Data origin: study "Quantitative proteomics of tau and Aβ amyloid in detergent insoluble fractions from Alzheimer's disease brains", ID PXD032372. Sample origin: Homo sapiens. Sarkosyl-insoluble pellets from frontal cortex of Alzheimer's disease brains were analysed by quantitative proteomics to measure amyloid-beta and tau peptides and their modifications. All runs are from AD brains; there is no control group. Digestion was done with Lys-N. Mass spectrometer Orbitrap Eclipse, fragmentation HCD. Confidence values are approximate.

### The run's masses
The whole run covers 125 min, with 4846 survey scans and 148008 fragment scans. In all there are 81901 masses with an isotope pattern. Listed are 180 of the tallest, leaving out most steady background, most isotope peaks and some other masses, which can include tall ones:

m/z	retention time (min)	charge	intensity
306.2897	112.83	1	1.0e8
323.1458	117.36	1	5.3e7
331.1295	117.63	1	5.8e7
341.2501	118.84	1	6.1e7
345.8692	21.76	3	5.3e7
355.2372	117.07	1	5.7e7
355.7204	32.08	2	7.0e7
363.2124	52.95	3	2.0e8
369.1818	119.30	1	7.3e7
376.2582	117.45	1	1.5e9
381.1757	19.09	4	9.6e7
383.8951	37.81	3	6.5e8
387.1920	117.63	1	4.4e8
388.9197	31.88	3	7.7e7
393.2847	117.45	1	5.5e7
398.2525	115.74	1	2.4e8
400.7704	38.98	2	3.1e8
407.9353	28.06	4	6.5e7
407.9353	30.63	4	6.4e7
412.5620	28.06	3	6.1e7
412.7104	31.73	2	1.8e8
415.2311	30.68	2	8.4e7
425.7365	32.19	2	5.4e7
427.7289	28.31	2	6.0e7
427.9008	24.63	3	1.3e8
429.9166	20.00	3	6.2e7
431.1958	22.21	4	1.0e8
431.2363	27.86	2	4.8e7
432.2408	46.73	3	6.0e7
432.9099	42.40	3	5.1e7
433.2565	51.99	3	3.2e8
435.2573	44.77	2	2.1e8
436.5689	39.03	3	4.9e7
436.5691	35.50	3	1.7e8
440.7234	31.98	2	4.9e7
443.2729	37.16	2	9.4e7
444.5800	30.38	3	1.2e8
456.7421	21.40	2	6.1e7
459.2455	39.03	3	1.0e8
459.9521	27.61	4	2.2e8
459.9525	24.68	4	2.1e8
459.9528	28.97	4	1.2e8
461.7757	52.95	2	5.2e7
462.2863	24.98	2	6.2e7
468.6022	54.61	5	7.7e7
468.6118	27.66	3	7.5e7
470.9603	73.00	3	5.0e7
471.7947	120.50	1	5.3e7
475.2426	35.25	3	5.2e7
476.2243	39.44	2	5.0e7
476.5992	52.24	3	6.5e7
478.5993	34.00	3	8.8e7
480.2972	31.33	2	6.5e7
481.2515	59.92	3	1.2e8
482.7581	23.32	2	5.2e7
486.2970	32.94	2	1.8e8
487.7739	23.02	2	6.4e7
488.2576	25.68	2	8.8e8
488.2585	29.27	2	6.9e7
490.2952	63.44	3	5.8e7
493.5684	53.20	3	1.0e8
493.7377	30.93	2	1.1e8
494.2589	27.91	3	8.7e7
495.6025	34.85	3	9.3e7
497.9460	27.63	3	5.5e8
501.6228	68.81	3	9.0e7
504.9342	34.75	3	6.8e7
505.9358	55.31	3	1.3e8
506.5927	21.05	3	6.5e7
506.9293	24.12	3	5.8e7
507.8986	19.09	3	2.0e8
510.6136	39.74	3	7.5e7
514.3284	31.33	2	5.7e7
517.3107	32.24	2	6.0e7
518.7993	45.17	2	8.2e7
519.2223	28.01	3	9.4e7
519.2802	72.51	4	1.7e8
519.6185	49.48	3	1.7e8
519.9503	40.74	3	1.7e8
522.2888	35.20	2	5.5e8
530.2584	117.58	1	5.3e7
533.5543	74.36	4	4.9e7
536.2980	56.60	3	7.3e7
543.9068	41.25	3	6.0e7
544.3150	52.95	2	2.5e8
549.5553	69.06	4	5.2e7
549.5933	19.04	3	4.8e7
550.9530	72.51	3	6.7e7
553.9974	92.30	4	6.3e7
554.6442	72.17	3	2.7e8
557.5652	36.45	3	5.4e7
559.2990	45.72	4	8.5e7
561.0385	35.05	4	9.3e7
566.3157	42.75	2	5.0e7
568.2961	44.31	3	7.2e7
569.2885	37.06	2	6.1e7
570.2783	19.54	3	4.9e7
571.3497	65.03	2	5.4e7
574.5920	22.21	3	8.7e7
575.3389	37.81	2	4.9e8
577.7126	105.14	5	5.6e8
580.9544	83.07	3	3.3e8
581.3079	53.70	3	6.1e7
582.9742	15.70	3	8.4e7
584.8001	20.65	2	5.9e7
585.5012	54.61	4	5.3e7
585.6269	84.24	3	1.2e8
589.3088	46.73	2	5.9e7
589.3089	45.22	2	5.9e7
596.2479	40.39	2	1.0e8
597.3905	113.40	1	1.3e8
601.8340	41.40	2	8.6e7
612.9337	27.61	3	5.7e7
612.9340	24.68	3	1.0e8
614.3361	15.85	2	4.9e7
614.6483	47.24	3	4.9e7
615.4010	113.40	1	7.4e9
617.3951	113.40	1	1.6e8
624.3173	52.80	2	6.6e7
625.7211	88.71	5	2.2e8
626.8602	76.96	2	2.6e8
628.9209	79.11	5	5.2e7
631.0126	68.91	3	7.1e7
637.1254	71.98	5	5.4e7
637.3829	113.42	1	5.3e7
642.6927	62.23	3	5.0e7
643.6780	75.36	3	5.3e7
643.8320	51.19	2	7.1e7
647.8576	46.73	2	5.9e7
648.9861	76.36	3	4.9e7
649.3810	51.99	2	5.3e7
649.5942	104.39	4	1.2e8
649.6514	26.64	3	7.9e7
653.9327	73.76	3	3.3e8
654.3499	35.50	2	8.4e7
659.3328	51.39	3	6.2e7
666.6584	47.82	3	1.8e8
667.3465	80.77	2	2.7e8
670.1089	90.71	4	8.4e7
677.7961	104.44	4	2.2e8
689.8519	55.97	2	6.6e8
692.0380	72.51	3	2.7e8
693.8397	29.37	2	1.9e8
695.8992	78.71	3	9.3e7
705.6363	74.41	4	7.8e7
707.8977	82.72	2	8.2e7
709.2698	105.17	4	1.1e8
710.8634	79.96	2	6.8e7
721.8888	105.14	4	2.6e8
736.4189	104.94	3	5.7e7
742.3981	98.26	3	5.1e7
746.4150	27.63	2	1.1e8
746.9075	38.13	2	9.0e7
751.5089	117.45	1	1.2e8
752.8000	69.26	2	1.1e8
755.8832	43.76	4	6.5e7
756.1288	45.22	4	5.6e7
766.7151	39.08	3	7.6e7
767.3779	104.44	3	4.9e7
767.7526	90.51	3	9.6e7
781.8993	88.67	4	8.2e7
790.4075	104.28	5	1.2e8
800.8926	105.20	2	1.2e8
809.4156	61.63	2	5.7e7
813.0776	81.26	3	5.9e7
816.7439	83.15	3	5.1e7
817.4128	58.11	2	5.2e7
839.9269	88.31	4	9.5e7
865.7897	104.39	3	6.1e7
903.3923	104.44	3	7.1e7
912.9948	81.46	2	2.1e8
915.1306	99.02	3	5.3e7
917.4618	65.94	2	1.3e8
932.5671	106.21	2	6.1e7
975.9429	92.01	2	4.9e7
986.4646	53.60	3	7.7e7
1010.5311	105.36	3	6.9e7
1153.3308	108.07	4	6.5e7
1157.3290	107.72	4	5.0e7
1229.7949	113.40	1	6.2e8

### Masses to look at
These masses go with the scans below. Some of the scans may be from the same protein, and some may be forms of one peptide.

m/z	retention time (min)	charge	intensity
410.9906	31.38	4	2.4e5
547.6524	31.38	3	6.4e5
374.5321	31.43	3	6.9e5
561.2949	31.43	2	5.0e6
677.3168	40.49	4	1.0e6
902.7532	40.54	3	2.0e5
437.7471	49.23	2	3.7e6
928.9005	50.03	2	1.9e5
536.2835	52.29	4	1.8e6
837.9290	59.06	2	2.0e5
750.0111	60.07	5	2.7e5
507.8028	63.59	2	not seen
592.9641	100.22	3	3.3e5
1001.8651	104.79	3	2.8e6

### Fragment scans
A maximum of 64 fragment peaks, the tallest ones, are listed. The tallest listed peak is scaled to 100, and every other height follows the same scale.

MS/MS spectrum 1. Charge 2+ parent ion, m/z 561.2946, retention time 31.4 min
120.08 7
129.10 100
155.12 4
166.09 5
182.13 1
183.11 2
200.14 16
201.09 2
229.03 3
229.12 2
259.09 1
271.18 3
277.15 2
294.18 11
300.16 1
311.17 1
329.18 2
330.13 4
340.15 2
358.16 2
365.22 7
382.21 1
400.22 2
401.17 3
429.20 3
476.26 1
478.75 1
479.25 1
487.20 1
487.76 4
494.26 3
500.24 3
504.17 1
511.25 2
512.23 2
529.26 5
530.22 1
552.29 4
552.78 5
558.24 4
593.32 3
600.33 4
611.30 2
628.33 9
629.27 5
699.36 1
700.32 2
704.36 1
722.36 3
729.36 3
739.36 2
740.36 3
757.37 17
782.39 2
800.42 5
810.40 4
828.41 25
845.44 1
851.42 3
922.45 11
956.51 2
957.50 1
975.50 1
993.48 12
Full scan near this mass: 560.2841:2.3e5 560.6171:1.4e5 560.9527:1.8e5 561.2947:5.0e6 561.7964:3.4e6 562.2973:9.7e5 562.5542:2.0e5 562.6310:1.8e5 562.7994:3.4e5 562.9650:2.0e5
Peptide: KAAEEVEAKF [0.99]
From: MICOS complex subunit MIC19 (CHCHD3, Q9NX63)
Ion assignments: 166.09 is y(1)+ | 294.18 is y(2)+ | 365.22 is y(3)+ | 494.26 is y(4)+ | 593.32 is y(5)+ | 722.36 is y(6)+ | 851.42 is y(7)+ | 922.45 is y(8)+ | 993.48 is y(9)+ | 200.14 is b(2)+ | 271.18 is b(3)+ | 400.22 is b(4)+ | 529.26 is b(5)+ | 628.33 is b(6)+ | 757.37 is b(7)+ | 828.41 is b(8)+ | 956.51 is b(9)+ | 478.75 is b(9)++ | 277.15 is y(2)-NH3+ | 476.26 is y(4)-H2O+ | 704.36 is y(6)-H2O+ | 182.13 is b(2)-H2O+ | 183.11 is b(2)-NH3+ | 382.21 is b(4)-H2O+ | 511.25 is b(5)-H2O+ | 512.23 is b(5)-NH3+ | 611.30 is b(6)-NH3+ | 739.36 is b(7)-H2O+ | 740.36 is b(7)-NH3+ | 810.40 is b(8)-H2O+ | 800.42 is a(8)+ | 552.29 is precursor-H2O++ | 552.78 is precursor-NH3++ | 201.09 is internal AE | 229.12 is internal EV | 259.09 is internal EE | 300.16 is internal VEA | 311.17 is internal EAK-H2O | 329.18 is internal EAK | 330.13 is internal AEE | 340.15 is internal EEV-H2O | 358.16 is internal EEV | 401.17 is internal AAEE | 429.20 is internal AEEV | 120.08 is F immonium | 479.25 is b(9)++ isotope

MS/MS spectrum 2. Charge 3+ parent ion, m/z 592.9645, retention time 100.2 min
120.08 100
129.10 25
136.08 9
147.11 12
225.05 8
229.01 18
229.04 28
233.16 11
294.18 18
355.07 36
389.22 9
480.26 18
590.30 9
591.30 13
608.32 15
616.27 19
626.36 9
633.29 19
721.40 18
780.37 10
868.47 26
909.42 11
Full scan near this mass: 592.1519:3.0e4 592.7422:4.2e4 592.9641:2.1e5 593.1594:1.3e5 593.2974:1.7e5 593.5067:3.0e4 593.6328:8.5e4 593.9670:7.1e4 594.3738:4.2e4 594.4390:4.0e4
Peptide: KFQDNFEFIQWFK [0.99]
From: Microtubule-associated protein RP/EB family member 3 (MAPRE3, Q9UPY8)
Ion assignments: 147.11 is y(1)+ | 294.18 is y(2)+ | 480.26 is y(3)+ | 608.32 is y(4)+ | 721.40 is y(5)+ | 868.47 is y(6)+ | 633.29 is b(5)+ | 780.37 is b(6)+ | 909.42 is b(7)+ | 129.10 is y(1)-H2O+ | 591.30 is y(4)-NH3+ | 616.27 is b(5)-NH3+ | 389.22 is internal FIQ | 120.08 is F immonium

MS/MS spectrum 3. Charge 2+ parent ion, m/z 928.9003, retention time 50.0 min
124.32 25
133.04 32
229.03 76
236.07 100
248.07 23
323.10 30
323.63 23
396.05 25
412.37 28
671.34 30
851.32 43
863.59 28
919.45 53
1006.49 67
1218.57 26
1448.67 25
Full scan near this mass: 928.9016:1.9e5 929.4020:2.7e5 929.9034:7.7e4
Peptide: KELAGGDFTSPDASASSC(+57.02)G [0.90]
From: Neurabin-1 (PPP1R9A, Q9ULJ8)
Ion assignments: 236.07 is y(2)+ | 323.10 is y(3)+ | 851.32 is y(9)+ | 671.34 is b(7)+ | 919.45 is b(9)+ | 1006.49 is b(10)+ | 1218.57 is b(12)+ | 133.04 is C(cam) immonium

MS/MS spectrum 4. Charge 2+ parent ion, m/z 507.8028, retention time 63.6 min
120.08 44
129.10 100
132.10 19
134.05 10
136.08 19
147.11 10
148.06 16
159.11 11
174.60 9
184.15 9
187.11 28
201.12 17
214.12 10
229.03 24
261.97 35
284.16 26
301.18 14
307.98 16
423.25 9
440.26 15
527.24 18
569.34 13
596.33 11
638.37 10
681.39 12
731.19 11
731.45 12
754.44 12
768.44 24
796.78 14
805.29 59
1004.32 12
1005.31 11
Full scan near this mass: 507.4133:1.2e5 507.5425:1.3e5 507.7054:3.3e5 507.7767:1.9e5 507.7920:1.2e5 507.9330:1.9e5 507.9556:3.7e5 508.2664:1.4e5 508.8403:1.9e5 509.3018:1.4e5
Peptide: KFAVATLPPA [0.60]
From: Proteasome subunit beta type-6 (PSMB6, P28072), if the peptide is right
Ion assignments: 187.11 is y(2)+ | 284.16 is y(3)+ | 569.34 is y(6)+ | 731.45 is b(7)+ | 120.08 is F immonium

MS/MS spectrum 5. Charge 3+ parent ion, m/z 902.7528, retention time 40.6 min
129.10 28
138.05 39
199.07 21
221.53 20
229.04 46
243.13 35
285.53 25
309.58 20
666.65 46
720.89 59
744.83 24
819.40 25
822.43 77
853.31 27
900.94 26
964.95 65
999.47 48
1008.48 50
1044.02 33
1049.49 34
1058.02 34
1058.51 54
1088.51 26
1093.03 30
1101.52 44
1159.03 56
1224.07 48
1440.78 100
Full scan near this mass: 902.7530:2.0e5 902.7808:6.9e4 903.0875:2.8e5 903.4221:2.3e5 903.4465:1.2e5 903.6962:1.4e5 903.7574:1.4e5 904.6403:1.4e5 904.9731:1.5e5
Peptide: KESSPSGSKSQRYSGAYGASVSDEEL [0.90]
From: MICOS complex subunit MIC19 (CHCHD3, Q9NX63)
Ion assignments: 819.40 is b(16)++ | 900.94 is b(17)++ | 964.95 is b(19)++ | 1008.48 is b(20)++ | 1058.02 is b(21)++ | 1101.52 is b(22)++ | 1159.03 is b(23)++ | 243.13 is y(2)-H2O+ | 999.47 is b(20)-H2O++ | 1049.49 is b(21)-NH3++ | 1093.03 is b(22)-NH3++ | 1058.51 is b(21)++ isotope

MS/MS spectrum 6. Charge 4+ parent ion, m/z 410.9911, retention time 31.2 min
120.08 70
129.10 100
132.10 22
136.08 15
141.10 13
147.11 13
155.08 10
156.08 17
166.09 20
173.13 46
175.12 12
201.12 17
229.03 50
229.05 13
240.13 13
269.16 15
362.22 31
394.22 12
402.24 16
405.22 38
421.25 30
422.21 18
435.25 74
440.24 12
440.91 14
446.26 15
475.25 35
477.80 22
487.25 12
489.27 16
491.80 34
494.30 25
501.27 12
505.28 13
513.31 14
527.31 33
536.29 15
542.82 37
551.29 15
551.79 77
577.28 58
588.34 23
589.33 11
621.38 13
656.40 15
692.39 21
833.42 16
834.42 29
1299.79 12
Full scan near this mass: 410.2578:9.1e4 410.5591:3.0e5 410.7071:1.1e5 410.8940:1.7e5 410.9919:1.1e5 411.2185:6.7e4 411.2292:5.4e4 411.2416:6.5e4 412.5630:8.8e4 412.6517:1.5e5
Peptide: KRRVAEELALEQAK [0.90]
From: MICOS complex subunit MIC19 (CHCHD3, Q9NX63)
Ion assignments: 147.11 is y(1)+ | 475.25 is y(4)+ | 588.34 is y(5)+ | 551.29 is y(10)++ | 435.25 is b(7)++ | 491.80 is b(8)++ | 527.31 is b(9)++ | 129.10 is y(1)-H2O+ | 201.12 is y(2)-NH3+

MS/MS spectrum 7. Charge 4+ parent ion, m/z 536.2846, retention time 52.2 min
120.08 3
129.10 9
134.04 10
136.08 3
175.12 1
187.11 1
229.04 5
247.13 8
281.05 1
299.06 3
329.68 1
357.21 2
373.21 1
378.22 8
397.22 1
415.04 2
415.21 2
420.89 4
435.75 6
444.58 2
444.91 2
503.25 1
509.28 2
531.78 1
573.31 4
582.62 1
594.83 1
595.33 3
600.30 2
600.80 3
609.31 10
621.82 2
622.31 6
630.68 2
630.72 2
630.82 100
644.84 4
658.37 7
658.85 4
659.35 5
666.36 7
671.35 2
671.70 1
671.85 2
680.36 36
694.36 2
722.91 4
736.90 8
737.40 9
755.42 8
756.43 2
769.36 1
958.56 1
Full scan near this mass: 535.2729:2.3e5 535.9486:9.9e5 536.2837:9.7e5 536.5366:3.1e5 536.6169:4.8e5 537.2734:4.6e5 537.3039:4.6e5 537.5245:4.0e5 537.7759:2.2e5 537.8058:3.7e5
Peptide: KNMQTSGRLSNVAPPC(+57.02)ILR [0.90]
From: Microtubule-associated protein RP/EB family member 3 (MAPRE3, Q9UPY8)
Ion assignments: 175.12 is y(1)+ | 658.37 is y(5)+ | 329.68 is y(5)++ | 755.42 is y(6)+ | 378.22 is y(6)++ | 609.31 is b(11)++ | 658.85 is b(12)++ | 694.36 is b(13)++ | 600.30 is b(11)-H2O++ | 600.80 is b(11)-NH3++ | 531.78 is precursor-H2O++++ | 659.35 is b(12)++ isotope

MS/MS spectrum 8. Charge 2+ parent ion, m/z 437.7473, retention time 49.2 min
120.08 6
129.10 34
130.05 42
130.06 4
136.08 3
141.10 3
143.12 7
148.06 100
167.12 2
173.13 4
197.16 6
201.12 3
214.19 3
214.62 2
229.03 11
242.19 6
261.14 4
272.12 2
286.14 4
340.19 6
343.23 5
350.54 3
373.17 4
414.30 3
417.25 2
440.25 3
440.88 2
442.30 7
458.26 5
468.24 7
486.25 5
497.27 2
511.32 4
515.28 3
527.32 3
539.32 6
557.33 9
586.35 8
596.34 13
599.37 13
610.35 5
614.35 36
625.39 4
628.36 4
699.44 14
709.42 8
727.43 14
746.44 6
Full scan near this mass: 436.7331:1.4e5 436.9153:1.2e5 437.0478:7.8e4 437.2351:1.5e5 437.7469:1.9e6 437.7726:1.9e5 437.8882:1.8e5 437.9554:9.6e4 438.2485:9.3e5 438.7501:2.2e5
Peptide: KLTVDGLE [0.99]
From: Microtubule-associated protein RP/EB family member 3 (MAPRE3, Q9UPY8)
Ion assignments: 148.06 is y(1)+ | 261.14 is y(2)+ | 242.19 is b(2)+ | 343.23 is b(3)+ | 442.30 is b(4)+ | 557.33 is b(5)+ | 614.35 is b(6)+ | 727.43 is b(7)+ | 130.05 is y(1)-H2O+ | 539.32 is b(5)-H2O+ | 596.34 is b(6)-H2O+ | 709.42 is b(7)-H2O+ | 214.19 is a(2)+ | 414.30 is a(4)+ | 586.35 is a(6)+ | 699.44 is a(7)+ | 173.13 is internal TV-CO | 201.12 is internal TV | 272.12 is internal VDG | 286.14 is internal DGL | 373.17 is internal TVDG

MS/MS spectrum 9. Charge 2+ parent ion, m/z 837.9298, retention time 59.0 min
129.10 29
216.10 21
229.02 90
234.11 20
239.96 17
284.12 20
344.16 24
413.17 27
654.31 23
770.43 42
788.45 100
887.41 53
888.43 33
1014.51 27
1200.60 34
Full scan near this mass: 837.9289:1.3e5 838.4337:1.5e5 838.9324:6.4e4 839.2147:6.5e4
Peptide: KSTSLASIPGEEIQQS [0.60]
From: Neurabin-1 (PPP1R9A, Q9ULJ8), if the peptide is right
Ion assignments: 234.11 is y(2)+ | 887.41 is y(8)+ | 788.45 is b(8)+ | 1200.60 is b(12)+ | 216.10 is y(2)-H2O+ | 344.16 is y(3)-H2O+ | 770.43 is b(8)-H2O+ | 413.17 is internal PGEE | 654.31 is internal PGEEIQ

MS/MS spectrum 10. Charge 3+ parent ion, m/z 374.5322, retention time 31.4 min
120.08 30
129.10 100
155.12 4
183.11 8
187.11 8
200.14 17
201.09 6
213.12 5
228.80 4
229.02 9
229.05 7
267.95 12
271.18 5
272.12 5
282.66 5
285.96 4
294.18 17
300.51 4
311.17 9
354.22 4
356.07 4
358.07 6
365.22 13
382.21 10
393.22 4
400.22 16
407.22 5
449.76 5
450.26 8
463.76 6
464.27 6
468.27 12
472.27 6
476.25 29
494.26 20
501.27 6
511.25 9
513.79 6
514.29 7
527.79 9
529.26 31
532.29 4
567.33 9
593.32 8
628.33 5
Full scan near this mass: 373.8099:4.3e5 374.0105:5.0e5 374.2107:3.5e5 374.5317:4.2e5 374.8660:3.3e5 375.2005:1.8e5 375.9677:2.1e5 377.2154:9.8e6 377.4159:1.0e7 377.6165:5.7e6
Same neutral mass as scan 1, at another charge and at about the same time. The peaks in common include that scan's b(3)+, b(4)+, b(5)+, b(6)+, y(2)+, y(3)+, y(4)+ and y(5)+.
Peptide: KAAEEVEAKF [0.99]
From: MICOS complex subunit MIC19 (CHCHD3, Q9NX63)
Ion assignments: 294.18 is y(2)+ | 365.22 is y(3)+ | 183.11 is y(3)++ | 494.26 is y(4)+ | 593.32 is y(5)+ | 200.14 is b(2)+ | 271.18 is b(3)+ | 400.22 is b(4)+ | 529.26 is b(5)+ | 628.33 is b(6)+ | 476.25 is y(4)-H2O+ | 382.21 is b(4)-H2O+ | 511.25 is b(5)-H2O+ | 501.27 is a(5)+ | 201.09 is internal AE | 272.12 is internal AAE | 120.08 is F immonium

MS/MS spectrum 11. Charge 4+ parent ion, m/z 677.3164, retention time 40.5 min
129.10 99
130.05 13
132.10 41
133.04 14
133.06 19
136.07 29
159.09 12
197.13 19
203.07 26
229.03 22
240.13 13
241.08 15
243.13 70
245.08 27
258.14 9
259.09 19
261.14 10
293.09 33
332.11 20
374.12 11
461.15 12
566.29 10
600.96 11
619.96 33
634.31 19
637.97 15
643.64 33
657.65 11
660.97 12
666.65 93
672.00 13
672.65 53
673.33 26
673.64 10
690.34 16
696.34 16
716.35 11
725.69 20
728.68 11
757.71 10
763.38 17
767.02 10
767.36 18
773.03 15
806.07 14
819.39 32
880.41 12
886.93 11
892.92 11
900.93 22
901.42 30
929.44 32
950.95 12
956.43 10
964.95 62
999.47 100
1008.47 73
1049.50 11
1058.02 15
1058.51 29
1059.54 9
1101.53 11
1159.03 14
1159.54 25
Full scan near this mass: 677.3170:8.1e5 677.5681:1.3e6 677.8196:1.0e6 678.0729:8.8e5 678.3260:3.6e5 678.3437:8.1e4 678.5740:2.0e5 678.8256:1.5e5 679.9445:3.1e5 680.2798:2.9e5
Same neutral mass as scan 5, in a different charge state and at about the same time. Recurring here: scan 5's b(16)++, b(17)++, b(19)++, b(20)++, b(21)++, b(22)++ and b(23)++.
Peptide: KESSPSGSKSQRYSGAYGASVSDEEL [0.90]
From: MICOS complex subunit MIC19 (CHCHD3, Q9NX63)
Ion assignments: 132.10 is y(1)+ | 261.14 is y(2)+ | 258.14 is b(2)+ | 819.39 is b(16)++ | 900.93 is b(17)++ | 600.96 is b(17)+++ | 929.44 is b(18)++ | 619.96 is b(18)+++ | 964.95 is b(19)++ | 643.64 is b(19)+++ | 1008.47 is b(20)++ | 672.65 is b(20)+++ | 1058.02 is b(21)++ | 1101.53 is b(22)++ | 1159.03 is b(23)++ | 773.03 is b(23)+++ | 243.13 is y(2)-H2O+ | 240.13 is b(2)-H2O+ | 956.43 is b(19)-NH3++ | 999.47 is b(20)-H2O++ | 1049.50 is b(21)-NH3++ | 203.07 is internal SD | 241.08 is internal EE-H2O | 245.08 is internal DE | 259.09 is internal EE | 332.11 is internal SDE | 374.12 is internal DEE | 461.15 is internal SDEE | 136.07 is Y immonium | 901.42 is b(17)++ isotope | 1058.51 is b(21)++ isotope | 1159.54 is b(23)++ isotope

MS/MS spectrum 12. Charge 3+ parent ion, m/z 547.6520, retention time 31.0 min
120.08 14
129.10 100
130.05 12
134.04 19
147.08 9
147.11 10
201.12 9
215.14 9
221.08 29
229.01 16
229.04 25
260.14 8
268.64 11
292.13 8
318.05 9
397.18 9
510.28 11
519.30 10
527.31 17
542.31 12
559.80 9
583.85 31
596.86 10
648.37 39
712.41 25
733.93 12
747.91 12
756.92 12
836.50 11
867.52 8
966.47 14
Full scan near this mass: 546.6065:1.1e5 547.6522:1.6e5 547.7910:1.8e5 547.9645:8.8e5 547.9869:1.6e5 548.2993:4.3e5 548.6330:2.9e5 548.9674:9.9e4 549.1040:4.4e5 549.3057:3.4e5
Peptide: KRRVAEELALEQAK [0.90]
From: MICOS complex subunit MIC19 (CHCHD3, Q9NX63)
Ion assignments: 147.11 is y(1)+ | 756.92 is y(13)++ | 527.31 is b(9)++ | 583.85 is b(10)++ | 648.37 is b(11)++ | 712.41 is b(12)++ | 747.91 is b(13)++ | 129.10 is y(1)-H2O+ | 201.12 is y(2)-NH3+

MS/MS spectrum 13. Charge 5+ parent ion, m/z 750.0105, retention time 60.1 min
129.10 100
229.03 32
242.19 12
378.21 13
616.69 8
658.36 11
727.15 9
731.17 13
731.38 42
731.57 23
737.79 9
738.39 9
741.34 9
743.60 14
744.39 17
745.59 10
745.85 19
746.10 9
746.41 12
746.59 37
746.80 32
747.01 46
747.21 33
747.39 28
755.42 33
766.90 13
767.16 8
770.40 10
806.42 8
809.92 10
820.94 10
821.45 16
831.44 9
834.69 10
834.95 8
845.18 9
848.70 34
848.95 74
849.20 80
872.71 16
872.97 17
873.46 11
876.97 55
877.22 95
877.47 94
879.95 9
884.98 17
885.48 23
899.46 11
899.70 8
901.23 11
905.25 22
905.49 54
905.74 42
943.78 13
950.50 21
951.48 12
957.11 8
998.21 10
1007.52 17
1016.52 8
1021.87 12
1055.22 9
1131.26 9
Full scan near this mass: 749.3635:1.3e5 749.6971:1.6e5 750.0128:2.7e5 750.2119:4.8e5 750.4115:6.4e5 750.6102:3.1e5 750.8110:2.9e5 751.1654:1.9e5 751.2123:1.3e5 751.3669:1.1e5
Relative to scan 7, the neutral mass is about 1603.91 Da heavier. Recurring here: scan 7's y(5)+, y(6)+ and y(6)++.
Peptide: KLIGTAVPQRTSPTGPKNMQTSGRLSNVAPPC(+57.02)ILR [0.90]
From: Microtubule-associated protein RP/EB family member 3 (MAPRE3, Q9UPY8)
Ion assignments: 658.36 is y(5)+ | 755.42 is y(6)+ | 378.21 is y(6)++ | 820.94 is y(15)++ | 884.98 is y(16)++ | 950.50 is y(17)++ | 1007.52 is y(18)++ | 1021.87 is y(28)+++ | 1131.26 is y(32)+++ | 242.19 is b(2)+ | 738.39 is y(6)-NH3+ | 746.41 is precursor-H2O^5 | 746.59 is precursor-NH3^5 | 821.45 is y(15)++ isotope | 885.48 is y(16)++ isotope

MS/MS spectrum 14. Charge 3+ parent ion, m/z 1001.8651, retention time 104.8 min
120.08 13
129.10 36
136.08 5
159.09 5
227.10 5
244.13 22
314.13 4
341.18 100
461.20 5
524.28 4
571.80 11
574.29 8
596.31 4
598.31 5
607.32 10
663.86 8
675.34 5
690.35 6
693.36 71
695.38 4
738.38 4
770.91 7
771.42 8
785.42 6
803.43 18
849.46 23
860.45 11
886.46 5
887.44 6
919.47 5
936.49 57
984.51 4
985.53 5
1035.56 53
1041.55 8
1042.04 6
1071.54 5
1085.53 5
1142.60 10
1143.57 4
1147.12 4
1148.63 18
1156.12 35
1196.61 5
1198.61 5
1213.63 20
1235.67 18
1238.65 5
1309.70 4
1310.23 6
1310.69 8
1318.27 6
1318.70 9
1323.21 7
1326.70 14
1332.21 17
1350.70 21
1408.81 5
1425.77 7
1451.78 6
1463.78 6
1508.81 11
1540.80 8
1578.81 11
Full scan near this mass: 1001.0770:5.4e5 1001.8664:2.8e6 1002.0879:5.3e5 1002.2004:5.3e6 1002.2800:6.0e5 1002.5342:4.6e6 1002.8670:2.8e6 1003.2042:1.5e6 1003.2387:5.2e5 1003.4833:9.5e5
Peptide: KTPESFLGPNAALVDLDSLVSRPGPTPPGA [0.99]
From: Epsin-1 (EPN1, Q9Y6I3)
Ion assignments: 244.13 is y(3)+ | 341.18 is y(4)+ | 596.31 is y(7)+ | 693.36 is y(8)+ | 849.46 is y(9)+ | 936.49 is y(10)+ | 1035.56 is y(11)+ | 1148.63 is y(12)+ | 1235.67 is y(13)+ | 1350.70 is y(14)+ | 1463.78 is y(15)+ | 1578.81 is y(16)+ | 690.35 is b(6)+ | 803.43 is b(7)+ | 860.45 is b(8)+ | 1071.54 is b(10)+ | 571.80 is b(11)++ | 1213.63 is b(12)+ | 607.32 is b(12)++ | 1326.70 is b(13)+ | 663.86 is b(13)++ | 1425.77 is b(14)+ | 1540.80 is b(15)+ | 770.91 is b(15)++ | 1156.12 is b(22)++ | 1332.21 is b(26)++ | 675.34 is y(8)-H2O+ | 785.42 is b(7)-H2O+ | 598.31 is b(12)-H2O++ | 1147.12 is b(22)-H2O++ | 1323.21 is b(26)-H2O++ | 227.10 is internal PE | 314.13 is internal PES | 461.20 is internal PESF | 574.29 is internal PESFL | 120.08 is F immonium

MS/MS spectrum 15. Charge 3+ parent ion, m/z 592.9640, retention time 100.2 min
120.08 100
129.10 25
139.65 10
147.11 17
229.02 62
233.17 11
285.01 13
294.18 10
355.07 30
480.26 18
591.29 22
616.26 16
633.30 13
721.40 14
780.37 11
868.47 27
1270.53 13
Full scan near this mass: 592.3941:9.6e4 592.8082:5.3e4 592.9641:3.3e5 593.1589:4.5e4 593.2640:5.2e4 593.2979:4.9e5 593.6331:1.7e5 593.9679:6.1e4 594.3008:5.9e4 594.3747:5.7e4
Same precursor as scan 2 and at about the same time. The peaks in common include that scan's b(5)+, b(6)+, y(1)+, y(2)+, y(3)+, y(5)+ and y(6)+.
Peptide: KFQDNFEFIQWFK [0.99]
From: Microtubule-associated protein RP/EB family member 3 (MAPRE3, Q9UPY8)
Ion assignments: 147.11 is y(1)+ | 294.18 is y(2)+ | 480.26 is y(3)+ | 721.40 is y(5)+ | 868.47 is y(6)+ | 633.30 is b(5)+ | 780.37 is b(6)+ | 129.10 is y(1)-H2O+ | 591.29 is y(4)-NH3+ | 120.08 is F immonium

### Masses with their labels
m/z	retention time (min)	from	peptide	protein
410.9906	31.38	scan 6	KRRVAEELALEQAK	CHCHD3
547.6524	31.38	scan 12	KRRVAEELALEQAK	CHCHD3
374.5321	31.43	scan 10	KAAEEVEAKF	CHCHD3
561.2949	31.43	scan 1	KAAEEVEAKF	CHCHD3
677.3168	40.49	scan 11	KESSPSGSKSQRYSGAYGASVSDEEL	CHCHD3
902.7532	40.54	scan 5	KESSPSGSKSQRYSGAYGASVSDEEL	CHCHD3
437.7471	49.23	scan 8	KLTVDGLE	MAPRE3
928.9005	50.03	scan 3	KELAGGDFTSPDASASSC(+57.02)G	PPP1R9A
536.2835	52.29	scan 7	KNMQTSGRLSNVAPPC(+57.02)ILR	MAPRE3
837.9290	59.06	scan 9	KSTSLASIPGEEIQQS (uncertain)	PPP1R9A, if the peptide is right
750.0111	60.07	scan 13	KLIGTAVPQRTSPTGPKNMQTSGRLSNVAPPC(+57.02)ILR	MAPRE3
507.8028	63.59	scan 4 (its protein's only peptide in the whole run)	KFAVATLPPA (uncertain)	PSMB6, if the peptide is right (rests on one peptide)
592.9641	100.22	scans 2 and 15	KFQDNFEFIQWFK	MAPRE3
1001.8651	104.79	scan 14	KTPESFLGPNAALVDLDSLVSRPGPTPPGA	EPN1

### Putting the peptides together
- Scans 1, 5, 6, 10, 11 and 12: 3 peptides of MICOS complex subunit MIC19 (CHCHD3, Q9NX63). These scans cover residues 37-76 and 165-174 of its 227 residues.
- Scans 2, 7, 8, 13 and 15: 4 peptides of Microtubule-associated protein RP/EB family member 3 (MAPRE3, Q9UPY8). These scans cover residues 100-112, 151-185 and 213-220 of its 281 residues.